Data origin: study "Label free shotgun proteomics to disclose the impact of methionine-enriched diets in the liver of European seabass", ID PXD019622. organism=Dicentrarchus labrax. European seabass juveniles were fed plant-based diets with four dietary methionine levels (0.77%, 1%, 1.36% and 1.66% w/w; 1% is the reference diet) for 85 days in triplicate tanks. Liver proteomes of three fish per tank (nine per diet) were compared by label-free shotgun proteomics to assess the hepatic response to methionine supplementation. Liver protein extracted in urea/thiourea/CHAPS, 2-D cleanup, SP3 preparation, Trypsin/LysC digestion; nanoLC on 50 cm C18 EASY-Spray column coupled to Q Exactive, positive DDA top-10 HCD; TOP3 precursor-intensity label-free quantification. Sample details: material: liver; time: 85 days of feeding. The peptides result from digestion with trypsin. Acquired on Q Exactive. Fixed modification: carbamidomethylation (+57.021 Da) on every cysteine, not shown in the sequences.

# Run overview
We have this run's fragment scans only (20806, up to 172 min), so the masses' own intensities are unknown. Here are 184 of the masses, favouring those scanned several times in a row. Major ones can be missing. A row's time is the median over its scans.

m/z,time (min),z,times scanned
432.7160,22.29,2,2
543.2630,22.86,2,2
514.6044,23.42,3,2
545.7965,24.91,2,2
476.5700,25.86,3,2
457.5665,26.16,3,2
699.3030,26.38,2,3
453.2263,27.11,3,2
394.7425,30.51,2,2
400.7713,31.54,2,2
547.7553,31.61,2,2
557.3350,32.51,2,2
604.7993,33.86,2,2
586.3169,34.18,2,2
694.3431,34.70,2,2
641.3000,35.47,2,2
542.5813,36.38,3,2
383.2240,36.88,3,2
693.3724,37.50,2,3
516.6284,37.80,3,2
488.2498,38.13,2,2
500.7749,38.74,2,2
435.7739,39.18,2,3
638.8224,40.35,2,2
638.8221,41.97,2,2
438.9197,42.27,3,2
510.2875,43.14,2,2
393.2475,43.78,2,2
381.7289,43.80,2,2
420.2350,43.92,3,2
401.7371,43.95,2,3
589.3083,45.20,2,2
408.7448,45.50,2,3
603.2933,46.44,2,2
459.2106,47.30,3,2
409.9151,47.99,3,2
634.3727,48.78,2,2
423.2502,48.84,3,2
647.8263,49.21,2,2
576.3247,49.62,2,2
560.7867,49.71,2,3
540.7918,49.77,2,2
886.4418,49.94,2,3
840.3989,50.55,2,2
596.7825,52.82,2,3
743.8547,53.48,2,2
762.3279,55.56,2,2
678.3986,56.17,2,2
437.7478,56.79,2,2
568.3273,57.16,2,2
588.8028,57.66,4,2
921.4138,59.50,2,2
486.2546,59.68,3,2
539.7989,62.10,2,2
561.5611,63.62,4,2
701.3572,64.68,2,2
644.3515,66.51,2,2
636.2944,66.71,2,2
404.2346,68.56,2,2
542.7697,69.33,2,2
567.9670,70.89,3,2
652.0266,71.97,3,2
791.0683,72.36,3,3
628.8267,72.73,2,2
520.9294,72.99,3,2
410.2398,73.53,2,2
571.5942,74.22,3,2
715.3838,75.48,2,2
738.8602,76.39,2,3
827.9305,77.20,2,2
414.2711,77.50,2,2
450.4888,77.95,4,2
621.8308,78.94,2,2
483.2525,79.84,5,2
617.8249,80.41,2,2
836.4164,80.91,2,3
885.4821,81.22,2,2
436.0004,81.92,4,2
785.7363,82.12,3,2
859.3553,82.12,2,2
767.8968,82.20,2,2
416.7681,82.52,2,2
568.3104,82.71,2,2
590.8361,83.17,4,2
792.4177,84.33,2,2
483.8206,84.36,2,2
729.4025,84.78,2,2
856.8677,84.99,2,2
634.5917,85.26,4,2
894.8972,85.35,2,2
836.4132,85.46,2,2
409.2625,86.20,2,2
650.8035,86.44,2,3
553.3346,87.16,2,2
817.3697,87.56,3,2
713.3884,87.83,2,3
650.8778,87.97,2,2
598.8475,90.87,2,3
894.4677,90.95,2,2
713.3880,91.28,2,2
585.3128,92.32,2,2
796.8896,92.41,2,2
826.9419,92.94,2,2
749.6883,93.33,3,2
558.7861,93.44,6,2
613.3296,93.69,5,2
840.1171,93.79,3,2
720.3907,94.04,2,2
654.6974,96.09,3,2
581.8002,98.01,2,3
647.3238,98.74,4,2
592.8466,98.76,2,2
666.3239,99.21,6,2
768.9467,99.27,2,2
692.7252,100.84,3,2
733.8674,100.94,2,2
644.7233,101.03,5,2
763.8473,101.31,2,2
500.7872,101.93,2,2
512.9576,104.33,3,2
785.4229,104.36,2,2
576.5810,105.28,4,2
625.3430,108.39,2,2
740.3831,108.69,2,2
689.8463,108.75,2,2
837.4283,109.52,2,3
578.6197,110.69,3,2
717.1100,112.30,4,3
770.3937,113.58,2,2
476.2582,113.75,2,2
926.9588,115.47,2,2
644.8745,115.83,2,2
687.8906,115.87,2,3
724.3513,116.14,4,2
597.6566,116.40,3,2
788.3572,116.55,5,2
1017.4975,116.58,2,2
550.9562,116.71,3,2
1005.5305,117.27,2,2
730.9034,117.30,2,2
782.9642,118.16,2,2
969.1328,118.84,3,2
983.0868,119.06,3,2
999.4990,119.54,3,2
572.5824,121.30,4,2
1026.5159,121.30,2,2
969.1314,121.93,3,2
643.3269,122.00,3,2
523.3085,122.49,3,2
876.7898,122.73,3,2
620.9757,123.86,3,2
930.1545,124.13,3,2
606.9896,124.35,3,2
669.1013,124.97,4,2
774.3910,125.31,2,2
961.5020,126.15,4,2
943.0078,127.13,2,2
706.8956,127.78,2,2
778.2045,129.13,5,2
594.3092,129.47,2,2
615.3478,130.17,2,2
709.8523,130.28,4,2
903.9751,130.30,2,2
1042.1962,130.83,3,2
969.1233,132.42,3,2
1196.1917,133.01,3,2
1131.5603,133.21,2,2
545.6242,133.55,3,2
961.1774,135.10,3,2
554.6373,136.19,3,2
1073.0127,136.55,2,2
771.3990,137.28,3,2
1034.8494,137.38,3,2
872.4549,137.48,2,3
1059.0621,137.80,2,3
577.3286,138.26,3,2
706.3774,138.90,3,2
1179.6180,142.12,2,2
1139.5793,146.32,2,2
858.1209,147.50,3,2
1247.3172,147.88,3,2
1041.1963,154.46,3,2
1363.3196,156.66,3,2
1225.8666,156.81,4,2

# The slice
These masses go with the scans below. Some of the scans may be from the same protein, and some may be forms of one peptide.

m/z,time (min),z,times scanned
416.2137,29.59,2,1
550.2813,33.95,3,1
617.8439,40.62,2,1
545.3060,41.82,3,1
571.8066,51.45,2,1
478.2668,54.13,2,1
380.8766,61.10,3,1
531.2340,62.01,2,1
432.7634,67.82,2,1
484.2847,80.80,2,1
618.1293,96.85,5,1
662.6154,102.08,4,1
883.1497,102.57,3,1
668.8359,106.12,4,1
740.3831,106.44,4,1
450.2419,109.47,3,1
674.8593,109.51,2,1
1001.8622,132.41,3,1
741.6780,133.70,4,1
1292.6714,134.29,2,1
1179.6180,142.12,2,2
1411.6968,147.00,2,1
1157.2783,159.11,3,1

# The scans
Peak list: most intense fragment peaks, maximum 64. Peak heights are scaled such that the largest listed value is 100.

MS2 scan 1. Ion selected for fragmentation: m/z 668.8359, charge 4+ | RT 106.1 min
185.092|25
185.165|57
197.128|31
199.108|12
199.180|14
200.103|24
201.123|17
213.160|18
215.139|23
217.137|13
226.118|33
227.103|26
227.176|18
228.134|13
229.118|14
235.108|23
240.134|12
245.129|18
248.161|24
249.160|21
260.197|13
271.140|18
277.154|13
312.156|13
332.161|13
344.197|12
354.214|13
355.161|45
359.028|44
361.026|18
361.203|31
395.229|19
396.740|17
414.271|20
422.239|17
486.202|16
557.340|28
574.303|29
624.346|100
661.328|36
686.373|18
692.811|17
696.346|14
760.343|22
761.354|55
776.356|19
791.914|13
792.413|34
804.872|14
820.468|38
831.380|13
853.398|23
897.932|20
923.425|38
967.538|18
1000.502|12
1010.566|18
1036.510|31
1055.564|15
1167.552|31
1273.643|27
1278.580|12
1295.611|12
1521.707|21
Top hit: AAQKPQPVFPSPEQMLFDHEFTK
Confidence: 0.99
Lower-ranked matches: nothing close
From: General vesicular transport factor p115 (uso1, A0A8C4F614)
Ions assigned:
| m/z | ion |
|---|---|
| 624.35 | b6+ |
| 761.35 | y12++ |
| 355.16 | int(PEQ) |
| 923.43 | y7+ |
| 820.47 | b8+ |
| 661.33 | y5+ |
| 361.20 | b7++ |
| 1167.55 | y9+ |
| 1036.51 | y8+ |
| 248.16 | y2+ |
| 853.40 | y14++ |
| 1521.71 | y12+ |
| 395.23 | y3+ |
| 776.36 | y6+ |
| 967.54 | b9+ |
| 271.14 | b3+ |
| 422.24 | int(PQPV) |
| 486.20 | int(PEQM) |
| 804.87 | y13++ |
| 354.21 | int(QKP) |
| 332.16 | int(FPS) |
| 1278.58 | y10-NH3+ |
| 240.13 | b5-NH3++ |
| 1295.61 | y10+ |
| 344.20 | int(PVF) |

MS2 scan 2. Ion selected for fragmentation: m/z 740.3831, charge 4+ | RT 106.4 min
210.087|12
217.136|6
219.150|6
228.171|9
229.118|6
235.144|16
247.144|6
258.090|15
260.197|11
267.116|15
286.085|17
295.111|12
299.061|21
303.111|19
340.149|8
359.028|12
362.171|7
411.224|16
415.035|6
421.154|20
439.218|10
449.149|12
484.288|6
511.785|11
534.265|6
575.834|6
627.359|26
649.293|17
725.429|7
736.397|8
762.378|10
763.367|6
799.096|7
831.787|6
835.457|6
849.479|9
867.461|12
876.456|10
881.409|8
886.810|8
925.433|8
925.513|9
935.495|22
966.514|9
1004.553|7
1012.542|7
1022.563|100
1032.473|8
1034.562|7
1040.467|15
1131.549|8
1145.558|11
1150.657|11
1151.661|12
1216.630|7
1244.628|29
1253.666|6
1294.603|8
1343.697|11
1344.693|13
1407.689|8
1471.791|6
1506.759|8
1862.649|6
Top hit: GNMYVFDIVDRDGNLVKPAEIQSHLK
Confidence: 0.90
Lower-ranked matches: nothing close
From: Carnitine O-palmitoyltransferase 2, mitochondrial (cpt2, A0A8C4GJM7)
Ions assigned:
| m/z | ion |
|---|---|
| 1022.56 | y9+ |
| 303.11 | b3+ |
| 286.09 | b3-NH3+ |
| 411.22 | int(PAEI) |
| 1151.66 | y10+ 13C |
| 449.15 | b4-NH3+ |
| 511.79 | y9++ |
| 260.20 | y2+ |
| 1150.66 | y10+ |
| 925.51 | y8+ |
| 1004.55 | y9-H2O+ |
| 362.17 | int(VFD) |
| 725.43 | y6+ |
| 484.29 | y4+ |
| 575.83 | y10++ |
| 831.79 | y22+++ |

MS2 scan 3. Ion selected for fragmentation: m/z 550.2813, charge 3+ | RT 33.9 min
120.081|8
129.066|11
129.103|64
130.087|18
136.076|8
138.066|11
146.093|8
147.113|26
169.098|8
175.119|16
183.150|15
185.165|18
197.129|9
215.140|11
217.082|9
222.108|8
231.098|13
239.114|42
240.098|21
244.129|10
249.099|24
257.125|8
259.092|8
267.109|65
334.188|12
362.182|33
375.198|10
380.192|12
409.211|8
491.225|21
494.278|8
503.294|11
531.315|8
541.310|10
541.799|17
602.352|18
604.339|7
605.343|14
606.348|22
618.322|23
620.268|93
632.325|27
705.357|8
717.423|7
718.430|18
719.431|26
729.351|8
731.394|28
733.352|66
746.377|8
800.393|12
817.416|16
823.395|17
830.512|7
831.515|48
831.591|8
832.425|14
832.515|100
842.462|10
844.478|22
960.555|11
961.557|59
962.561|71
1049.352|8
Top hit: [Gln->pyro-Glu]-QLHEELVAQDKNNK
Confidence: 0.99
Lower-ranked matches: nothing close
From: Carnitine O-palmitoyltransferase 2, mitochondrial (cpt2, A0A8C4GJM7)
Ions assigned:
| m/z | ion |
|---|---|
| 620.27 | b5+ |
| 733.35 | b6+ |
| 129.10 | y1-H2O+ |
| 362.18 | b3+ |
| 147.11 | y1+ |
| 618.32 | y5+ |
| 491.23 | b4+ |
| 130.09 | y1-NH3+ |
| 817.42 | y7+ |
| 832.43 | b7+ |
| 800.39 | y7-NH3+ |
| 334.19 | a3+ |
| 503.29 | y4+ |
| 375.20 | y3+ |
| 244.13 | y2-NH3+ |
| 197.13 | a2+ |
| 746.38 | y6+ |
| 705.36 | a6+ |
| 729.35 | y6-NH3+ |
| 409.21 | y7++ |
Apparently also in the isolation window: HELITQLSR [z=2] - y1+ 175.12, b2+ 267.11, b3+ 380.19, y5+ 604.34, y6+ 717.42, y7+ 830.51

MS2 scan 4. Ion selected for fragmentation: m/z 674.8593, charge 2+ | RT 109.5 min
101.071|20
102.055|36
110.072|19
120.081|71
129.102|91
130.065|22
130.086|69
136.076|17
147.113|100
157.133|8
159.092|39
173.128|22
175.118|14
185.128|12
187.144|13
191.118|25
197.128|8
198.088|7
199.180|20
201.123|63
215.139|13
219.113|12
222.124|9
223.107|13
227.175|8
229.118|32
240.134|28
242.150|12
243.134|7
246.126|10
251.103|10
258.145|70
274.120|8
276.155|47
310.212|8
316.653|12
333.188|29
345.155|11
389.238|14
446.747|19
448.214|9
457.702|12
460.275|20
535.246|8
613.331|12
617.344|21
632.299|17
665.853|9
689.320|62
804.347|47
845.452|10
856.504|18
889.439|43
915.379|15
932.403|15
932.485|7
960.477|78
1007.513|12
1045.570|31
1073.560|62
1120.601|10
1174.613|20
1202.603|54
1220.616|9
Top hit: DLLDRFEALEK
Confidence: 0.99
Lower-ranked matches: nothing close
From: glutathione transferase (A0A8C4HZ74)
Ions assigned:
| m/z | ion |
|---|---|
| 147.11 | y1+ |
| 129.10 | y1-H2O+ |
| 960.48 | b8+ |
| 120.08 | imm F |
| 258.15 | y2-H2O+ |
| 130.09 | y1-NH3+ |
| 201.12 | a2+ |
| 1073.56 | b9+ |
| 1202.60 | b10+ |
| 276.16 | y2+ |
| 889.44 | b7+ |
| 102.06 | imm E |
| 229.12 | b2+ |
| 1045.57 | a9+ |
| 617.34 | y10++ |
| 199.18 | int(LL-CO) |
| 460.28 | y4+ |
| 1174.61 | a10+ |
| 446.75 | y7++ |
| 389.24 | y3+ |
| 215.14 | int(LE-CO) |
| 1007.51 | y8+ |
| 185.13 | int(AL) |
| 613.33 | b5+ |
| 1120.60 | y9+ |
| 665.85 | parent-H2O++ |
| 157.13 | int(AL-CO) |
| 227.18 | int(LL) |
| 243.13 | int(LE) |
| 932.49 | a8+ |

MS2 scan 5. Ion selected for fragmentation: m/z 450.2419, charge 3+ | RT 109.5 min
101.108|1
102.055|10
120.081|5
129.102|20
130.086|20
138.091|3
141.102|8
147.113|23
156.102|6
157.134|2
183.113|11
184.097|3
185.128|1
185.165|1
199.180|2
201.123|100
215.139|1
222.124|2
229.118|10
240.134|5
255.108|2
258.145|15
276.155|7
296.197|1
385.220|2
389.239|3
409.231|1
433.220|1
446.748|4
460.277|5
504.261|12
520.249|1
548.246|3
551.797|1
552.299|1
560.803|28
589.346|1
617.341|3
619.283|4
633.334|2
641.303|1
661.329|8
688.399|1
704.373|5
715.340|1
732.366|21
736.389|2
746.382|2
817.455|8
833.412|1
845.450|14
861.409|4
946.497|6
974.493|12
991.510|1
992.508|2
Same neutral mass as scan 4, at another charge and at about the same time. The peaks in common include scan 4's b2+, y1+, y2+, y3+, y4+, y7++ and y10++.
Top hit: DLLDRFEALEK
Confidence: 0.99
Lower-ranked matches: nothing close
From: glutathione transferase (A0A8C4HZ74)
Ions assigned:
| m/z | ion |
|---|---|
| 201.12 | a2+ |
| 560.80 | y9++ |
| 147.11 | y1+ |
| 130.09 | y1-NH3+ |
| 129.10 | y1-H2O+ |
| 258.15 | y2-H2O+ |
| 504.26 | y8++ |
| 229.12 | b2+ |
| 102.06 | imm E |
| 276.16 | y2+ |
| 460.28 | y4+ |
| 120.08 | imm F |
| 446.75 | y7++ |
| 548.25 | int(DRFE) |
| 389.24 | y3+ |
| 617.34 | y10++ |
| 385.22 | int(LDR) |
| 157.13 | int(AL-CO) |
| 736.39 | y6+ |
| 185.13 | int(AL) |
| 101.11 | imm K |
| 552.30 | y9-H2O++ 13C |
| 551.80 | y9-H2O++ |
| 433.22 | int(RFE) |

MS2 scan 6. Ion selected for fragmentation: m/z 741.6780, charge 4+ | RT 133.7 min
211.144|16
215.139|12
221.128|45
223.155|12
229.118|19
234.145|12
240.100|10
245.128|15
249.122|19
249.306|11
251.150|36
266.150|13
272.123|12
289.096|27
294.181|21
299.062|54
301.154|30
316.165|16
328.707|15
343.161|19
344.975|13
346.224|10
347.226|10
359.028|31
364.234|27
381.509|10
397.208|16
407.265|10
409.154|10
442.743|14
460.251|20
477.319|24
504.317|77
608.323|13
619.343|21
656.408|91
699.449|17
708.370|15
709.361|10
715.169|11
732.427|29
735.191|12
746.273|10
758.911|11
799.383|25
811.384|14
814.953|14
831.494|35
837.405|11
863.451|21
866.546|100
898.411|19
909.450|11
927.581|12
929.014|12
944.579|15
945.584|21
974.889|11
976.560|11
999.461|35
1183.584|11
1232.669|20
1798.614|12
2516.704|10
Top hit: HLILPEKYPPPTELLDLQPLPVTALR
Confidence: 0.90
Lower-ranked matches: nothing close
From: U5 small nuclear ribonucleoprotein 200 kDa helicase (snrnp200, A0A8C4EB94)
Ions assigned:
| m/z | ion |
|---|---|
| 866.55 | y8+ |
| 656.41 | y6+ |
| 251.15 | b2+ |
| 364.23 | b3+ |
| 477.32 | b4+ |
| 328.71 | y6++ |
| 814.95 | b14++ |
| 929.01 | b16++ |
| 223.16 | a2+ |
| 976.56 | b8-H2O+ |
| 346.22 | b3-H2O+ |
Apparently also in the isolation window: TFCQLVLDPIFK [z=2] - b2+ 249.12, y2+ 294.18, y3+ 407.27, b3+ 409.15, y4+ 504.32, y5+ 619.34, y6+ 732.43, y7+ 831.49, y8+ 944.58, y10+ 1232.67

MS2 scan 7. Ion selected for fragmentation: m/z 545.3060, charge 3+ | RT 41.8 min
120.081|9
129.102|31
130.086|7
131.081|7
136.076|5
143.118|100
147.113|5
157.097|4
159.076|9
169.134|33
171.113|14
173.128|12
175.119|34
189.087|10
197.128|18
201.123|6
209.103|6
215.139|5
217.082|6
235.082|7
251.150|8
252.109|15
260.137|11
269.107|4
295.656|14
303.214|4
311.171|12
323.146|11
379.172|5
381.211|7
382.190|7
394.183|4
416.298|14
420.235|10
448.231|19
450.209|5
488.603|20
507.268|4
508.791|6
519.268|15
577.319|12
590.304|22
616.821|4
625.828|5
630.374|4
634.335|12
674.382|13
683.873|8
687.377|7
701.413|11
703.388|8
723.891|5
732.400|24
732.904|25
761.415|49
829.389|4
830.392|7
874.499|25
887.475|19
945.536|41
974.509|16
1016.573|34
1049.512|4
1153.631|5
Top hit: GLPVNHAALSEELKR
Confidence: 0.99
Lower-ranked matches: nothing close
From: Diphosphomevalonate decarboxylase (mvda, A0A8P4KAE7)
Ions assigned:
| m/z | ion |
|---|---|
| 143.12 | a2+ |
| 761.42 | y6+ |
| 945.54 | y8+ |
| 175.12 | y1+ |
| 1016.57 | y9+ |
| 169.13 | int(PV-CO) |
| 732.90 | y13++ 13C |
| 874.50 | y7+ |
| 732.40 | y13++ |
| 590.30 | int(PVNHAA) |
| 488.60 | y13+++ |
| 448.23 | int(PVNH) |
| 197.13 | int(PV) |
| 519.27 | int(PVNHA) |
| 252.11 | int(NH) |
| 171.11 | b2+ |
| 416.30 | y3+ |
| 674.38 | y5+ |
| 173.13 | int(LS-CO) |
| 577.32 | y10++ |
| 311.17 | int(PVN) |
| 634.34 | y11++ |
| 323.15 | int(NHA) |
| 189.09 | int(SE-CO) |
| 683.87 | y12++ |
| 381.21 | y6++ |
| 201.12 | int(LS) |
| 217.08 | int(SE) |
| 508.79 | y9++ |
| 209.10 | int(HA) |
| 625.83 | y11-NH3++ |
| 723.89 | y13-NH3++ |
| 1153.63 | y10+ |
| 394.18 | int(NHAA) |
| 303.21 | y2+ |

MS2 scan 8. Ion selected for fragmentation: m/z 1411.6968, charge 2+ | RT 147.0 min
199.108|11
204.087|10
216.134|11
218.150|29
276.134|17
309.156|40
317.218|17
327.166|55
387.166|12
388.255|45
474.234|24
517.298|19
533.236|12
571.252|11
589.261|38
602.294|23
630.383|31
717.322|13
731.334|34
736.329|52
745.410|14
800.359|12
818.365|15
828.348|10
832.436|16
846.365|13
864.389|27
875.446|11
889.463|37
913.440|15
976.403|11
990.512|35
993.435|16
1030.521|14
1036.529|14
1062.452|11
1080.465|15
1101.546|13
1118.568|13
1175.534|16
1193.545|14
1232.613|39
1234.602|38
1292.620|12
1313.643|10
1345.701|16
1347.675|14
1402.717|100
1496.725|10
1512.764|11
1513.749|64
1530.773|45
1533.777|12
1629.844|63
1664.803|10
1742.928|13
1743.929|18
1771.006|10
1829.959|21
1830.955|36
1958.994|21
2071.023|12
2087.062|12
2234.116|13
Top hit: FDPTQFQESIVQGLNQTGSDLEAVAK
Confidence: 0.99
Lower-ranked matches: nothing close
From: W2 domain-containing protein (A0A8P4GCZ6)
Ions assigned:
| m/z | ion |
|---|---|
| 1402.72 | y14+ |
| 1513.75 | y15-NH3+ |
| 1629.84 | y16+ |
| 327.17 | int(PTQ) |
| 736.33 | b6+ |
| 1530.77 | y15+ |
| 388.26 | y4+ |
| 309.16 | int(PTQ-H2O) |
| 1232.61 | y12+ |
| 589.26 | b5+ |
| 889.46 | y9+ |
| 1830.96 | y18+ 13C |
| 990.51 | y10+ |
| 731.33 | int(PTQFQE) |
| 630.38 | y6+ |
| 218.15 | y2+ |
| 864.39 | b7+ |
| 474.23 | int(PTQF) |
| 602.29 | int(PTQFQ) |
| 1958.99 | y19+ |
| 1829.96 | y18+ |
| 517.30 | y5+ |
| 1743.93 | y17+ 13C |
| 276.13 | int(QF) |
| 317.22 | y3+ |
| 993.44 | b8+ |
| 1175.53 | b10-H2O+ |
| 1345.70 | y13+ |
| 832.44 | y8+ |
| 1080.47 | b9+ |
| 745.41 | y7+ |
| 1193.55 | b10+ |
| 1101.55 | y11-NH3+ |
| 1118.57 | y11+ |
| 1742.93 | y17+ |
| 2234.12 | y21+ |
| 2087.06 | y20+ |
| 1292.62 | b11+ |
| 533.24 | int(QFQE) |
| 976.40 | b8-NH3+ |
| 1062.45 | b9-H2O+ |
| 1512.76 | y15-H2O+ |
| 199.11 | int(PT) |
| 571.25 | b5-H2O+ |

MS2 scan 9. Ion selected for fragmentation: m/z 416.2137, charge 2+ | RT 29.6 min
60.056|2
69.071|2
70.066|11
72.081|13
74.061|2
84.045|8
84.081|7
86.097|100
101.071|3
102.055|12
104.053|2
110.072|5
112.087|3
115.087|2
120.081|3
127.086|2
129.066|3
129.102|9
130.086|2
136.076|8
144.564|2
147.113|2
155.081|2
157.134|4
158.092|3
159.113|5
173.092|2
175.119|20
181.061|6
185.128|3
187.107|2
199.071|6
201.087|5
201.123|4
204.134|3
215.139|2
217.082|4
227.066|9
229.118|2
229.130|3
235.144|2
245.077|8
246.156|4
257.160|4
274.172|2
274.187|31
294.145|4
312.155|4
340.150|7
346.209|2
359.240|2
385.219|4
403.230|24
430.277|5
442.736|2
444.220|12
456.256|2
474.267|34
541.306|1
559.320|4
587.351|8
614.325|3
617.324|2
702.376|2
Top hit: EDLAEVR
Confidence: 0.99
Lower-ranked matches: nothing close
From: 60S acidic ribosomal protein P0 (A0A8C4DFZ8)
Ions assigned:
| m/z | ion |
|---|---|
| 86.10 | imm L/I |
| 474.27 | y4+ |
| 274.19 | y2+ |
| 403.23 | y3+ |
| 175.12 | y1+ |
| 72.08 | imm V |
| 102.06 | a1+ |
| 227.07 | b2-H2O+ |
| 587.35 | y5+ |
| 84.05 | imm E-H2O |
| 245.08 | b2+ |
| 340.15 | b3-H2O+ |
| 201.09 | int(AE) |
| 157.13 | int(LA-CO) |
| 385.22 | y3-H2O+ |
| 201.12 | int(DL-CO) |
| 217.08 | a2+ |
| 257.16 | y2-NH3+ |
| 158.09 | y1-NH3+ |
| 185.13 | int(LA) |
| 112.09 | imm R-NH3 |
| 173.09 | int(AE-CO) |
| 229.12 | int(DL) |
| 702.38 | y6+ |
| 456.26 | y4-H2O+ |

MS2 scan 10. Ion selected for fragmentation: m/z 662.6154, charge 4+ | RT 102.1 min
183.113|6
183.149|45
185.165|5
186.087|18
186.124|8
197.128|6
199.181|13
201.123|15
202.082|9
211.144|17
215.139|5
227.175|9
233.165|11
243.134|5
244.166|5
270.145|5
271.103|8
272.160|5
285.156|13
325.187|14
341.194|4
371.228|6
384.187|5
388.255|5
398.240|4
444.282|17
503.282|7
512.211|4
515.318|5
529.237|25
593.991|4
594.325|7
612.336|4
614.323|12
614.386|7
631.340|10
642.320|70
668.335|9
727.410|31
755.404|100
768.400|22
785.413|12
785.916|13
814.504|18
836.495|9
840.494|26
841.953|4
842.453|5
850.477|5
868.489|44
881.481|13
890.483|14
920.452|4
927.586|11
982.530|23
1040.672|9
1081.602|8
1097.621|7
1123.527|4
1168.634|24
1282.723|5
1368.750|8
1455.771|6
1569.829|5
Top hit: RNEELILPINSSLSVTLHQDQLK
Confidence: 0.99
Lower-ranked matches: nothing close
From: Diphosphomevalonate decarboxylase (mvda, A0A8P4KAE7)
Ions assigned:
| m/z | ion |
|---|---|
| 755.40 | b6+ |
| 642.32 | b5+ |
| 183.15 | int(LP-CO) |
| 868.49 | b7+ |
| 727.41 | a6+ |
| 840.49 | a7+ |
| 529.24 | b4+ |
| 1168.63 | y10+ |
| 982.53 | y8+ |
| 768.40 | y6+ |
| 211.14 | int(LP) |
| 201.12 | int(SL) |
| 890.48 | y16++ |
| 325.19 | int(PIN) |
| 881.48 | y7+ |
| 785.92 | y14++ 13C |
| 199.18 | int(LI-CO) |
| 614.32 | a5+ |
| 785.41 | y14++ |
| 631.34 | y5+ |
| 227.18 | int(LI) |
| 202.08 | int(NS) |
| 1081.60 | y9+ |
| 1368.75 | y12+ |
| 594.33 | y16+++ 13C |
| 503.28 | y4+ |
| 371.23 | y3-NH3+ |
| 183.11 | int(SL-H2O) |
| 1455.77 | y13+ |
| 197.13 | int(TL-H2O) |
| 842.45 | y15++ 13C |
| 215.14 | int(TL) |
| 388.26 | y3+ |
| 243.13 | int(EL) |
| 1569.83 | y14+ |
| 850.48 | b7-H2O+ |
| 612.34 | int(PINSSL) |
| 593.99 | y16+++ |
| 512.21 | b4-NH3+ |
| 841.95 | y15++ |

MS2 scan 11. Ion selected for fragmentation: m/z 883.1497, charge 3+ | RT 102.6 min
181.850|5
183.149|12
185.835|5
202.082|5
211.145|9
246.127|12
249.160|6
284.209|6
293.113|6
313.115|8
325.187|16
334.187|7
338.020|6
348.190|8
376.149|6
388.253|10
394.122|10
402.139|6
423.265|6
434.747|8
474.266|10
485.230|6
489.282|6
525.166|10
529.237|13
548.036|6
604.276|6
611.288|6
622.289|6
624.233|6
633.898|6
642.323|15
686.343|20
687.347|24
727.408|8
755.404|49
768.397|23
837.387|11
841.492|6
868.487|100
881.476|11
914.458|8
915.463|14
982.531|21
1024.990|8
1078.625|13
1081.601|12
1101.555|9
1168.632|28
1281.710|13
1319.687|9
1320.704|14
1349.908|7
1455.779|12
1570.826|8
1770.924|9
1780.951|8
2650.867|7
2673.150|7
The same neutral mass as scan 10, in a different charge state and at about the same time. Recurring here: that scan's b7+, y3+, y6+, y7+, y8+, y9+, y10+ and y13+.
Top hit: RNEELILPINSSLSVTLHQDQLK
Confidence: 0.99
Lower-ranked matches: nothing close
From: Diphosphomevalonate decarboxylase (mvda, A0A8P4KAE7)
Ions assigned:
| m/z | ion |
|---|---|
| 868.49 | b7+ |
| 755.40 | b6+ |
| 1168.63 | y10+ |
| 768.40 | y6+ |
| 982.53 | y8+ |
| 325.19 | int(PIN) |
| 642.32 | b5+ |
| 529.24 | b4+ |
| 1078.63 | b9+ |
| 1281.71 | y11+ |
| 183.15 | int(LP-CO) |
| 1081.60 | y9+ |
| 1455.78 | y13+ |
| 881.48 | y7+ |
| 474.27 | b8-H2O++ |
| 388.25 | y3+ |
| 211.15 | int(LP) |
| 434.75 | b7++ |
| 727.41 | a6+ |
| 202.08 | int(NS) |

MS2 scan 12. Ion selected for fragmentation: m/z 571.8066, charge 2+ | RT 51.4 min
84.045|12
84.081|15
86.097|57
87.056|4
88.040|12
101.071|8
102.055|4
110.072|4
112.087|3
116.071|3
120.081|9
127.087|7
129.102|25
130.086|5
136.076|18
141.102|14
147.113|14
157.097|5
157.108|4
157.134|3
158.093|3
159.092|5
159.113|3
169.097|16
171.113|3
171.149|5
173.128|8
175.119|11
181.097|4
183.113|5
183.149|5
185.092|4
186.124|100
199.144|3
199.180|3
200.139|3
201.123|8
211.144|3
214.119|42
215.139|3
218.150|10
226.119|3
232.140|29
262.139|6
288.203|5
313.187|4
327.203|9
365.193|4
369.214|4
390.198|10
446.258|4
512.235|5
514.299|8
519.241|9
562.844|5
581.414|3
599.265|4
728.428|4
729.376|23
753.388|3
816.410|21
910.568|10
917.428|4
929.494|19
Top hit: NVISPLEGDAK
Confidence: 0.99
Lower-ranked matches: nothing close
From: Low density lipoprotein receptor-related protein associated protein 1 (A0A8C4ERB4)
Ions assigned:
| m/z | ion |
|---|---|
| 186.12 | a2+ |
| 86.10 | imm L/I |
| 214.12 | b2+ |
| 129.10 | y1-H2O+ |
| 729.38 | y7+ |
| 816.41 | y8+ |
| 929.49 | y9+ |
| 84.08 | imm K-NH3 |
| 147.11 | y1+ |
| 84.05 | imm E-H2O |
| 88.04 | imm D |
| 390.20 | y4+ |
| 218.15 | y2+ |
| 327.20 | b3+ |
| 519.24 | y5+ |
| 201.12 | y2-NH3+ |
| 512.24 | int(PLEGD) |
| 183.15 | int(PL-CO) |
| 130.09 | y1-NH3+ |
| 157.10 | int(SP-CO) |
| 87.06 | a1+ |
| 185.09 | int(SP) |
| 365.19 | y7++ |
| 102.06 | imm E |
| 211.14 | int(PL) |
| 200.14 | y2-H2O+ |

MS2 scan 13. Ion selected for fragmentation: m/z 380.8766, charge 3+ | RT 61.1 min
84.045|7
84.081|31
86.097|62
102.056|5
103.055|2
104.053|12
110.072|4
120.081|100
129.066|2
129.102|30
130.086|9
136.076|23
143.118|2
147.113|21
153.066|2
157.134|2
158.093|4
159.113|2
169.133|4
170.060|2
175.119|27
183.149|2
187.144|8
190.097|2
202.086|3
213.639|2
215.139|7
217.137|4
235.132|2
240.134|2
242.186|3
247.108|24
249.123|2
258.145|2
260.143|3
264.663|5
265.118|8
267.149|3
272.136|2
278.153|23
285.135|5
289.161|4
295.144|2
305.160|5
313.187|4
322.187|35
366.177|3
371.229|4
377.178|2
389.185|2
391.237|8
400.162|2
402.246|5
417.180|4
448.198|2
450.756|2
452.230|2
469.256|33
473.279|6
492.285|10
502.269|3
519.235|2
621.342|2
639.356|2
Top hit: IKEMFTIMK
Confidence: 0.99
Lower-ranked matches: nothing close
From: unspecific monooxygenase (LOC127355583, A0A8C4GZF9)
Ions assigned:
| m/z | ion |
|---|---|
| 120.08 | imm F |
| 86.10 | imm L/I |
| 84.08 | imm K-NH3 |
| 129.10 | y1-H2O+ |
| 278.15 | y2+ |
| 147.11 | y1+ |
| 104.05 | imm M |
| 492.29 | y4+ |
| 130.09 | y1-NH3+ |
| 187.14 | int(TI-CO) |
| 391.24 | y3+ |
| 215.14 | int(TI) |
| 84.05 | imm E-H2O |
| 102.06 | imm E |
| 371.23 | b3+ |
| 260.14 | y2-H2O+ |
| 502.27 | b4+ |
| 242.19 | b2+ |
| 621.34 | y5-H2O+ |
| 389.19 | int(KEM) |
| 639.36 | y5+ |
| 249.12 | int(FT) |
| 258.15 | int(KE) |
| 240.13 | int(KE-H2O) |

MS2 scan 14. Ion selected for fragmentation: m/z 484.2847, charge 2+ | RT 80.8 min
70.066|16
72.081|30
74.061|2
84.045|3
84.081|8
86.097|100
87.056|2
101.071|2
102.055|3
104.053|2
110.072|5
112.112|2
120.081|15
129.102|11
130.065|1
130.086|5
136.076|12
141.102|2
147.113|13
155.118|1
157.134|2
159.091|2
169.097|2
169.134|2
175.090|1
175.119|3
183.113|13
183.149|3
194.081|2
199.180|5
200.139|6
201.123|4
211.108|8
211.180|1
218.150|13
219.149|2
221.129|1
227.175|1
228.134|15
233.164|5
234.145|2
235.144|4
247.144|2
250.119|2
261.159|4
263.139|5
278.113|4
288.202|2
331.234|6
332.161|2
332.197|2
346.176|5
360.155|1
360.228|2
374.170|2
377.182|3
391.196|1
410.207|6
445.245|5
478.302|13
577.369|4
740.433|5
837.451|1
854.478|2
Top hit: LNYVFLAK
Confidence: 0.99
Lower-ranked matches: nothing close
From: Regulator of microtubule dynamics protein 2 (LOC127379365, A0A8C4FA86)
Ions assigned:
| m/z | ion |
|---|---|
| 86.10 | imm L/I |
| 72.08 | imm V |
| 228.13 | b2+ |
| 120.08 | imm F |
| 147.11 | y1+ |
| 218.15 | y2+ |
| 478.30 | y4+ |
| 136.08 | imm Y |
| 129.10 | y1-H2O+ |
| 84.08 | imm K-NH3 |
| 211.11 | b2-NH3+ |
| 331.23 | y3+ |
| 200.14 | a2+ |
| 410.21 | int(YVF) |
| 740.43 | y6+ |
| 233.16 | int(FL-CO) |
| 130.09 | y1-NH3+ |
| 263.14 | int(YV) |
| 261.16 | int(FL) |
| 278.11 | int(NY) |
| 577.37 | y5+ |
| 235.14 | int(YV-CO) |
| 201.12 | y2-NH3+ |
| 377.18 | int(NYV) |
| 250.12 | int(NY-CO) |
| 360.23 | int(VFL) |
| 247.14 | int(VF) |
| 854.48 | y7+ |
| 219.15 | int(VF-CO) |
| 87.06 | imm N |
| 332.20 | int(FLA) |
| 374.17 | b3-NH3+ |
| 391.20 | b3+ |
| 837.45 | y7-NH3+ |

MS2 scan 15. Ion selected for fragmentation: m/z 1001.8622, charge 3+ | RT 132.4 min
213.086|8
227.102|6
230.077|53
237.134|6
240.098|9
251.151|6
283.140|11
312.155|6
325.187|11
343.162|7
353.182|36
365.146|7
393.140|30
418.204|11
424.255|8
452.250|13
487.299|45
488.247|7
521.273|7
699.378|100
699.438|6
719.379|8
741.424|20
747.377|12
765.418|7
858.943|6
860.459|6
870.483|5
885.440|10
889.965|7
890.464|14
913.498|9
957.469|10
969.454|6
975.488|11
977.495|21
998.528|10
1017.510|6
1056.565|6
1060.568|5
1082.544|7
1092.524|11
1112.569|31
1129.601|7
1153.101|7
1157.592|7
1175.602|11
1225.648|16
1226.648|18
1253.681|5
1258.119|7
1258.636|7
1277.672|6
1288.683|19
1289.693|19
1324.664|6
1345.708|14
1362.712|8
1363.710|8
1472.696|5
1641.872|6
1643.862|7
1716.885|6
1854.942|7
Top hit: [Gln->pyro-Glu]-QQLVSAHLDSLLGPQAHINLADPDGALAR
Confidence: 0.99
Lower-ranked matches: nothing close
From: Dynactin subunit 2 (DCTN2, E6ZF86)
Ions assigned:
| m/z | ion |
|---|---|
| 699.38 | y7+ |
| 487.30 | y5+ |
| 353.18 | b3+ |
| 1112.57 | y11+ |
| 1289.69 | b12+ 13C |
| 1288.68 | b12+ |
| 1226.65 | y12+ 13C |
| 1225.65 | y12+ |
| 1345.71 | b13+ |
| 890.46 | b17++ 13C |
| 452.25 | b4+ |
| 747.38 | b7+ |
| 283.14 | int(GPQ) |
| 975.49 | b9+ |
| 325.19 | a3+ |
| 1175.60 | b11+ |
| 885.44 | y9+ |
| 998.53 | y10+ |
| 957.47 | b9-H2O+ |
| 240.10 | b2+ |
| 424.26 | a4+ |
| 1363.71 | y13+ 13C |
| 213.09 | int(DP) |
| 1362.71 | y13+ |
| 719.38 | a7+ |
| 889.97 | b17++ |
| 1157.59 | b11-H2O+ |
| 521.27 | b5-H2O+ |
| 1153.10 | b22++ |
| 488.25 | b9++ |
| 1641.87 | b16+ |
| 860.46 | b8+ |
| 251.15 | int(HL) |

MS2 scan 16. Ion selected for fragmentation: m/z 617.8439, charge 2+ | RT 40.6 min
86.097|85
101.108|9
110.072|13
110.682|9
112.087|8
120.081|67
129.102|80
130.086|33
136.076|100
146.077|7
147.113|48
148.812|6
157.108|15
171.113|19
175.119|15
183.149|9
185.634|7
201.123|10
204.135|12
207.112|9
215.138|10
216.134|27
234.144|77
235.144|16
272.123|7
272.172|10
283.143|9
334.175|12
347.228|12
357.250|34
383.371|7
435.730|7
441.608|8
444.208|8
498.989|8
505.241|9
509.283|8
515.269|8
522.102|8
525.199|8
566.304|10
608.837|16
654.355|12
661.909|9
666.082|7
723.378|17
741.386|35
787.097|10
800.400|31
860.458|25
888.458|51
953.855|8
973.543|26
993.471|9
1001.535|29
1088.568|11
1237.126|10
Top hit: RPLASESFLSK
Confidence: 0.99
Lower-ranked matches: nothing close
From: Four and a half LIM domains protein 1 (LOC127364302, A0A8P4JZM0)
Ions assigned:
| m/z | ion |
|---|---|
| 86.10 | imm L/I |
| 129.10 | y1-H2O+ |
| 234.14 | y2+ |
| 120.08 | imm F |
| 888.46 | b8+ |
| 147.11 | y1+ |
| 741.39 | b7+ |
| 130.09 | y1-NH3+ |
| 1001.54 | b9+ |
| 216.13 | y2-H2O+ |
| 973.54 | a9+ |
| 860.46 | a8+ |
| 723.38 | b7-H2O+ |
| 608.84 | parent-H2O++ |
| 654.36 | b6+ |
| 347.23 | y3+ |
| 1088.57 | b10+ |
| 201.12 | int(LS) |
| 101.11 | imm K |
| 112.09 | imm R-NH3 |
| 435.73 | b8-H2O++ |

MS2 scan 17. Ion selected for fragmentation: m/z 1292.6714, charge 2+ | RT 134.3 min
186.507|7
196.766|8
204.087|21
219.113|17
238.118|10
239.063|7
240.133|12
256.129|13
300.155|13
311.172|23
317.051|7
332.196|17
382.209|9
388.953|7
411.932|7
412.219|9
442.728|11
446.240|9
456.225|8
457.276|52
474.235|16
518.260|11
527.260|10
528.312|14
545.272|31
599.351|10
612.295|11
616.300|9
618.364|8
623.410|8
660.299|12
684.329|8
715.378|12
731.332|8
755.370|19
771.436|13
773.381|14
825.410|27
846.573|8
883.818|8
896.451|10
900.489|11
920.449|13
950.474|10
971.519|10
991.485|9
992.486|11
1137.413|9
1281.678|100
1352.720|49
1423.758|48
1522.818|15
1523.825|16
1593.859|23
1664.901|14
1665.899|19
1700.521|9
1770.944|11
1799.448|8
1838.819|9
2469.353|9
Top hit: AFLADPSAFAAVAAPAAAAETAAAPAAAK
Confidence: 0.99
Lower-ranked matches: nothing close
From: 60S acidic ribosomal protein P0 (A0A8C4DFZ8)
Ions assigned:
| m/z | ion |
|---|---|
| 1281.68 | y15+ |
| 457.28 | y5+ |
| 1352.72 | y16+ |
| 1423.76 | y17+ |
| 545.27 | int(PSAFAA) |
| 311.17 | int(AAPA) |
| 1593.86 | y19+ |
| 1665.90 | y20+ 13C |
| 755.37 | b8-H2O+ |
| 219.11 | b2+ |
| 332.20 | b3+ |
| 1523.83 | y18+ 13C |
| 474.24 | int(PSAFA) |
| 1522.82 | y18+ |
| 1664.90 | y20+ |
| 773.38 | b8+ |
| 528.31 | y6+ |
| 300.16 | int(LAD) |
| 771.44 | y9+ |
| 256.13 | int(PSA) |
| 920.45 | b9+ |
| 240.13 | int(AAP) |
| 900.49 | y10+ |
| 518.26 | b5+ |
| 238.12 | int(PSA-H2O) |
| 599.35 | y7+ |
| 971.52 | y11+ |
| 382.21 | int(PAAAA) |
| 991.49 | b10+ |
| 684.33 | b7-H2O+ |

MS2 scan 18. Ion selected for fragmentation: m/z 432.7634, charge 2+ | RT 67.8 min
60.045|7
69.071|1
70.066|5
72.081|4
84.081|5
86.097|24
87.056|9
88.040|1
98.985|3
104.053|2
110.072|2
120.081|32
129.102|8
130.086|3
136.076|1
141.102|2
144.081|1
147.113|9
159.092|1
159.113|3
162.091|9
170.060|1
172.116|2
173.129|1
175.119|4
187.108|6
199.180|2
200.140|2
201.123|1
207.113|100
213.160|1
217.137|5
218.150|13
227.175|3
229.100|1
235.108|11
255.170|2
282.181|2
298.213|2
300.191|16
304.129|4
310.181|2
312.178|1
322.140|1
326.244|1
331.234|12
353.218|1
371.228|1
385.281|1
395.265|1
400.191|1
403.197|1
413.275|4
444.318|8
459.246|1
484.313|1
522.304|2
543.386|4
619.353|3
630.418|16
Top hit: SFSVILAK
Confidence: 0.99
Lower-ranked matches: nothing close
From: Carnitine O-palmitoyltransferase 2, mitochondrial (cpt2, A0A8C4GJM7)
Ions assigned:
| m/z | ion |
|---|---|
| 207.11 | a2+ |
| 120.08 | imm F |
| 86.10 | imm L/I |
| 300.19 | int(SVI) |
| 630.42 | y6+ |
| 218.15 | y2+ |
| 331.23 | y3+ |
| 235.11 | b2+ |
| 147.11 | y1+ |
| 129.10 | y1-H2O+ |
| 444.32 | y4+ |
| 60.05 | a1+ |
| 187.11 | int(SV) |
| 84.08 | imm K-NH3 |
| 72.08 | imm V |
| 413.28 | int(SVIL) |
| 543.39 | y5+ |
| 304.13 | b3-H2O+ |
| 159.11 | int(SV-CO) |
| 130.09 | y1-NH3+ |
| 227.18 | int(IL) |
| 298.21 | int(ILA) |
| 282.18 | int(SVI-H2O) |
| 200.14 | y2-H2O+ |
| 199.18 | int(IL-CO) |
| 322.14 | b3+ |
| 201.12 | y2-NH3+ |
| 213.16 | int(VI) |
| 403.20 | b4-H2O+ |
| 326.24 | int(VIL) |

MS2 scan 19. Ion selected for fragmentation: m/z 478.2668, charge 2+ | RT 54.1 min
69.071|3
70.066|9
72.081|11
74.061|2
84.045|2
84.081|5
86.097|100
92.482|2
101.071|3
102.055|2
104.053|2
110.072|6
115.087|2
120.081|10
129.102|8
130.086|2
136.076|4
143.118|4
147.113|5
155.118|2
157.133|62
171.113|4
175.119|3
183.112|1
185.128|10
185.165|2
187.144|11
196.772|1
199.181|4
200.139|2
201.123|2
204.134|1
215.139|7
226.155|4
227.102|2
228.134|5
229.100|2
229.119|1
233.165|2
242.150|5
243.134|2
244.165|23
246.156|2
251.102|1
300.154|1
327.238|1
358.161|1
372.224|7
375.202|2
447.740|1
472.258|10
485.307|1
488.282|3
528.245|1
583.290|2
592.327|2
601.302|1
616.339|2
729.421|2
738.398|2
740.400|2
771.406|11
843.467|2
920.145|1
Top hit: AIGLEPMPK
Confidence: 0.99
Lower-ranked matches: nothing close
From: Diphosphomevalonate decarboxylase (mvda, A0A8P4KAE7)
Ions assigned:
| m/z | ion |
|---|---|
| 86.10 | imm L/I |
| 157.13 | a2+ |
| 244.17 | y2+ |
| 771.41 | y7+ |
| 472.26 | y4+ |
| 185.13 | b2+ |
| 70.07 | imm P |
| 129.10 | y1-H2O+ |
| 215.14 | int(LE-CO) |
| 242.15 | b3+ |
| 84.08 | imm K-NH3 |
| 147.11 | y1+ |
| 226.16 | y2-H2O+ |
| 171.11 | int(IG) |
| 143.12 | int(IG-CO) |
| 243.13 | int(LE) |
| 84.05 | imm E-H2O |
| 102.06 | imm E |
| 130.09 | y1-NH3+ |
| 583.29 | y5-H2O+ |
| 104.05 | imm M |
| 229.10 | int(PM) |
| 375.20 | y3+ |
| 227.10 | int(EP) |
| 601.30 | y5+ |
| 300.15 | int(GLE) |
Apparently also in the isolation window: INLQIEAR [z=2] - y1+ 175.12, b2+ 228.13, y2+ 246.16, y4+ 488.28, y5+ 616.34, y6+ 729.42, y7+ 843.47

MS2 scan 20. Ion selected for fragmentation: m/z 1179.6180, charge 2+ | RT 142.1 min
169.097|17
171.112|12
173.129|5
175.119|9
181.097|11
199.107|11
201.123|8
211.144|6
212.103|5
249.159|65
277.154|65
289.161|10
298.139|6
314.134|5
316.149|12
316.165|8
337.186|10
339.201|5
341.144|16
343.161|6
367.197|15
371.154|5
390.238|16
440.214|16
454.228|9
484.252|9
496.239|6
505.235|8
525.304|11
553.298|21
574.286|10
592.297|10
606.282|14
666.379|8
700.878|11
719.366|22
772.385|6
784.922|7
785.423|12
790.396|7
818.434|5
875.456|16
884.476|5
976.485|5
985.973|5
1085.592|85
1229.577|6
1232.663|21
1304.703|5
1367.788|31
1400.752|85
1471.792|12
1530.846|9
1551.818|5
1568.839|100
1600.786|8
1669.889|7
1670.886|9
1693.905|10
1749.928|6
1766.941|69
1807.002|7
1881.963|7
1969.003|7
Top hit: YILSDPTPAPAFPLGVLTSENR
Confidence: 0.99
Lower-ranked matches: nothing close
From: Carnitine O-palmitoyltransferase 2, mitochondrial (cpt2, A0A8C4GJM7)
Ions assigned:
| m/z | ion |
|---|---|
| 1568.84 | y15+ |
| 1085.59 | y10+ |
| 1400.75 | y13+ |
| 1766.94 | y17+ |
| 277.15 | b2+ |
| 249.16 | a2+ |
| 719.37 | y6+ |
| 1232.66 | y11+ |
| 169.10 | int(PA) |
| 875.46 | y8+ |
| 390.24 | b3+ |
| 367.20 | int(PTPA) |
| 606.28 | y5+ |
| 171.11 | int(LG) |
| 316.15 | int(LSD) |
| 785.42 | y15++ 13C |
| 1471.79 | y14+ |
| 700.88 | y13++ |
| 181.10 | int(PT-H2O) |
| 199.11 | int(PT) |
| 289.16 | y2+ |
| 337.19 | int(PAPA) |
| 574.29 | b5-H2O+ |
| 592.30 | b5+ |
| 175.12 | y1+ |
| 1670.89 | y16+ 13C |
| 484.25 | int(PAPAF) |
| 316.17 | int(PAF) |
| 505.24 | y4+ |
| 201.12 | int(LS) |
| 784.92 | y15++ |
| 1669.89 | y16+ |
| 1969.00 | y19+ |
| 790.40 | b7+ |
| 1881.96 | y18+ |
| 1749.93 | y17-NH3+ |
| 211.14 | int(PL) |
| 772.39 | b7-H2O+ |
| 298.14 | int(LSD-H2O) |
| 314.13 | int(DPT) |
| 818.43 | y7+ |
| 1551.82 | y15-NH3+ |
| 173.13 | int(LS-CO) |
| 976.49 | y19-NH3++ |

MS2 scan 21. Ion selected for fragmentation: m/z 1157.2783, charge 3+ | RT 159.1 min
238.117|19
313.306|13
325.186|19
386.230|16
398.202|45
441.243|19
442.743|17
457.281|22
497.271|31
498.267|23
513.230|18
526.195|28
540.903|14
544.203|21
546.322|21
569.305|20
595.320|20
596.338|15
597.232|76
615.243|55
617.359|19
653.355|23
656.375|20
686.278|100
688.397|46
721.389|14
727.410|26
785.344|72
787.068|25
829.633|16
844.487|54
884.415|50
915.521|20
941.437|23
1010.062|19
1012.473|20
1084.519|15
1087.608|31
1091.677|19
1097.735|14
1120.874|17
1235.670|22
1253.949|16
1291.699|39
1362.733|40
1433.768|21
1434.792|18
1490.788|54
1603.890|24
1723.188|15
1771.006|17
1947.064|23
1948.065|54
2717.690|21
Top hit: [Acetyl]-MDPGTAAVVGAAGAVAAAPFVLGAAGFTAAGVAAGSIAAK
Confidence: 0.90
Lower-ranked matches: nothing close
From: Interferon inducible protein ISG12 (isg12, E8ZAX6)
Ions assigned:
| m/z | ion |
|---|---|
| 686.28 | b7+ |
| 597.23 | b6-H2O+ |
| 785.34 | b8+ |
| 615.24 | b6+ |
| 1490.79 | y18+ |
| 844.49 | y10+ |
| 884.42 | b9+ |
| 688.40 | y8+ |
| 398.20 | int(PGTAA) |
| 1362.73 | y16+ |
| 1291.70 | y15+ |
| 1087.61 | y13+ |
| 497.27 | int(PGTAAV) |
| 526.20 | b5-H2O+ |
| 1947.06 | y22+ |
| 941.44 | b10+ |
| 457.28 | int(PFVL) |
| 1433.77 | y17+ |
| 544.20 | b5+ |
| 546.32 | y6+ |
| 1012.47 | b11+ |
| 915.52 | y11+ |
| 617.36 | y7+ |

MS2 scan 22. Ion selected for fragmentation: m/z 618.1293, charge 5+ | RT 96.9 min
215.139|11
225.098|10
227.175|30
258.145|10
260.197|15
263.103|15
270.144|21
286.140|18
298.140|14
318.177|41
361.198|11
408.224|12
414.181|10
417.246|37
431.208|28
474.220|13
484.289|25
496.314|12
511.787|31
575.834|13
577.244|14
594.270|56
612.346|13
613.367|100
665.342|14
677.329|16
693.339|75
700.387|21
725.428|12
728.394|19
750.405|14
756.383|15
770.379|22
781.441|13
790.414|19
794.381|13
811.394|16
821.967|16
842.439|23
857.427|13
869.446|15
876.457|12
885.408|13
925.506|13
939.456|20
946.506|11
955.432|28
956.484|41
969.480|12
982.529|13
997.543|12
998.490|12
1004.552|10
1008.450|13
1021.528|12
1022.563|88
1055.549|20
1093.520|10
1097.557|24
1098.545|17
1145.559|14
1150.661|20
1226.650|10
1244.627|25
Compared with scan 2, this peptide measures about 128.11 Da heavier. Shared peaks include that scan's y2+, y4+, y6+, y8+, y9+, y9++, y10+ and y10++. Shifted by that mass: scan 2's b3+ to 431.21 (b4+ here).
Top hit: KGNMYVFDIVDRDGNLVKPAEIQSHLK
Confidence: 0.90
Lower-ranked matches: nothing close
From: Carnitine O-palmitoyltransferase 2, mitochondrial (cpt2, A0A8C4GJM7)
Ions assigned:
| m/z | ion |
|---|---|
| 1022.56 | y9+ |
| 693.34 | b6+ |
| 594.27 | b5+ |
| 417.25 | y11+++ |
| 511.79 | y9++ |
| 955.43 | b8+ |
| 431.21 | b4+ |
| 484.29 | y4+ |
| 1150.66 | y10+ |
| 260.20 | y2+ |
| 577.24 | b5-NH3+ |
| 298.14 | int(PAE) |
| 665.34 | a6+ |
| 925.51 | y8+ |
| 575.83 | y10++ |
| 612.35 | y5+ |
| 725.43 | y6+ |
| 414.18 | b4-NH3+ |
| 1004.55 | y9-H2O+ |
Apparently also in the isolation window: LITSVADVVNNDPVVGNK [z=3] - b2+ 227.18, y3+ 318.18, y6+ 613.37, b7+ 700.39, y7+ 728.39, y8+ 842.44, y9+ 956.48, y10+ 1055.55

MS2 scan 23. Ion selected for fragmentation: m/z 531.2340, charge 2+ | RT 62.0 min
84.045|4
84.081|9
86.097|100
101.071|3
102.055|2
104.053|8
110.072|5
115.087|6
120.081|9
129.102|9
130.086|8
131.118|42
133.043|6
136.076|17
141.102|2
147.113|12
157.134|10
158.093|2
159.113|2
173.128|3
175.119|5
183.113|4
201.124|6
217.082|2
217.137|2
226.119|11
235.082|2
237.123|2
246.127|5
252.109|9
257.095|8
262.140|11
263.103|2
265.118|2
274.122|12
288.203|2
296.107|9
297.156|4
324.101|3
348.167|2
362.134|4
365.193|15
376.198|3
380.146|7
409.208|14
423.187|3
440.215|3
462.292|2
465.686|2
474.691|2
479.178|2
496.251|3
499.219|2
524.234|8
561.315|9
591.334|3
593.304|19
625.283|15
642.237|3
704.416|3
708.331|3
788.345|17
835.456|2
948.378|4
Top hit: LCYTDFDK
Confidence: 0.99
Lower-ranked matches: nothing close
From: glutathione transferase (A0A8C4HZ74)
Ions assigned:
| m/z | ion |
|---|---|
| 86.10 | imm L/I |
| 136.08 | imm Y |
| 788.35 | y6+ |
| 625.28 | y5+ |
| 409.21 | y3+ |
| 274.12 | b2+ |
| 147.11 | y1+ |
| 262.14 | y2+ |
| 120.08 | imm F |
| 129.10 | y1-H2O+ |
| 296.11 | int(CY-CO) |
| 84.08 | imm K-NH3 |
| 130.09 | y1-NH3+ |
| 524.23 | y4+ |
| 380.15 | int(YTD) |
| 133.04 | imm C(cam) |
| 246.13 | a2+ |
| 948.38 | y7+ |
| 362.13 | int(YTD-H2O) |
| 324.10 | int(CY) |
| 479.18 | int(TDFD) |
| 263.10 | int(DF) |
| 474.69 | y7++ |
| 217.08 | int(TD) |
| 265.12 | int(YT) |
| 465.69 | y7-H2O++ |
| 237.12 | int(YT-CO) |

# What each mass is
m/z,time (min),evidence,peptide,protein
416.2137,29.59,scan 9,EDLAEVR,60S acidic ribosomal protein P0 (A0A8C4DFZ8)
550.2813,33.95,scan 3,[Gln->pyro-Glu]-QLHEELVAQDKNNK,cpt2
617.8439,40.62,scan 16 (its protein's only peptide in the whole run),RPLASESFLSK,Four and a half LIM domains protein 1 (A0A8P4JZM0) (rests on one peptide)
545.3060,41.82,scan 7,GLPVNHAALSEELKR,mvda
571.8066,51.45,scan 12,NVISPLEGDAK,Low density lipoprotein receptor-related protein associated protein 1 (A0A8C4ERB4)
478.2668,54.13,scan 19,AIGLEPMPK,mvda
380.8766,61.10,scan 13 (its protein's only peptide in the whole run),IKEMFTIMK,unspecific monooxygenase (A0A8C4GZF9) (rests on one peptide)
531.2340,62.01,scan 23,LCYTDFDK,glutathione transferase (A0A8C4HZ74)
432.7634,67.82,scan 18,SFSVILAK,cpt2
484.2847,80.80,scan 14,LNYVFLAK,Regulator of microtubule dynamics protein 2 (A0A8C4FA86)
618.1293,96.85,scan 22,KGNMYVFDIVDRDGNLVKPAEIQSHLK,cpt2
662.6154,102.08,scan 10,RNEELILPINSSLSVTLHQDQLK,mvda
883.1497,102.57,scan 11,RNEELILPINSSLSVTLHQDQLK,mvda
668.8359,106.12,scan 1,AAQKPQPVFPSPEQMLFDHEFTK,uso1
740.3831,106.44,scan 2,GNMYVFDIVDRDGNLVKPAEIQSHLK,cpt2
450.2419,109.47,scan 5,DLLDRFEALEK,glutathione transferase (A0A8C4HZ74)
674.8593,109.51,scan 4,DLLDRFEALEK,glutathione transferase (A0A8C4HZ74)
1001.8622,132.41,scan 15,[Gln->pyro-Glu]-QQLVSAHLDSLLGPQAHINLADPDGALAR,DCTN2
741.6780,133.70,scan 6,HLILPEKYPPPTELLDLQPLPVTALR,snrnp200
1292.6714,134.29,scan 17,AFLADPSAFAAVAAPAAAAETAAAPAAAK,60S acidic ribosomal protein P0 (A0A8C4DFZ8)
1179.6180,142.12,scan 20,YILSDPTPAPAFPLGVLTSENR,cpt2
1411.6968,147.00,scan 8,FDPTQFQESIVQGLNQTGSDLEAVAK,W2 domain-containing protein (A0A8P4GCZ6)
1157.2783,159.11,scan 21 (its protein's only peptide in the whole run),[Acetyl]-MDPGTAAVVGAAGAVAAAPFVLGAAGFTAAGVAAGSIAAK,isg12 (rests on one peptide)

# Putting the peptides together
- Scans 2, 3, 18, 20 and 22: 5 peptides of Carnitine O-palmitoyltransferase 2, mitochondrial (cpt2, A0A8C4GJM7). These scans cover residues 103-116, 257-305 and 364-371 of its 666 residues.
- Scans 4, 5 and 23: 2 peptides of glutathione transferase (A0A8C4HZ74). These scans cover residues 103-110 and 171-181 of its 208 residues.
- Scans 7, 10, 11 and 19: 3 peptides of Diphosphomevalonate decarboxylase (mvda, A0A8P4KAE7). These scans cover residues 33-55 and 348-371 of its 406 residues.
- Scans 9 and 17: 2 peptides of 60S acidic ribosomal protein P0 (A0A8C4DFZ8). These scans cover residues 93-99 and 273-301 of its 321 residues.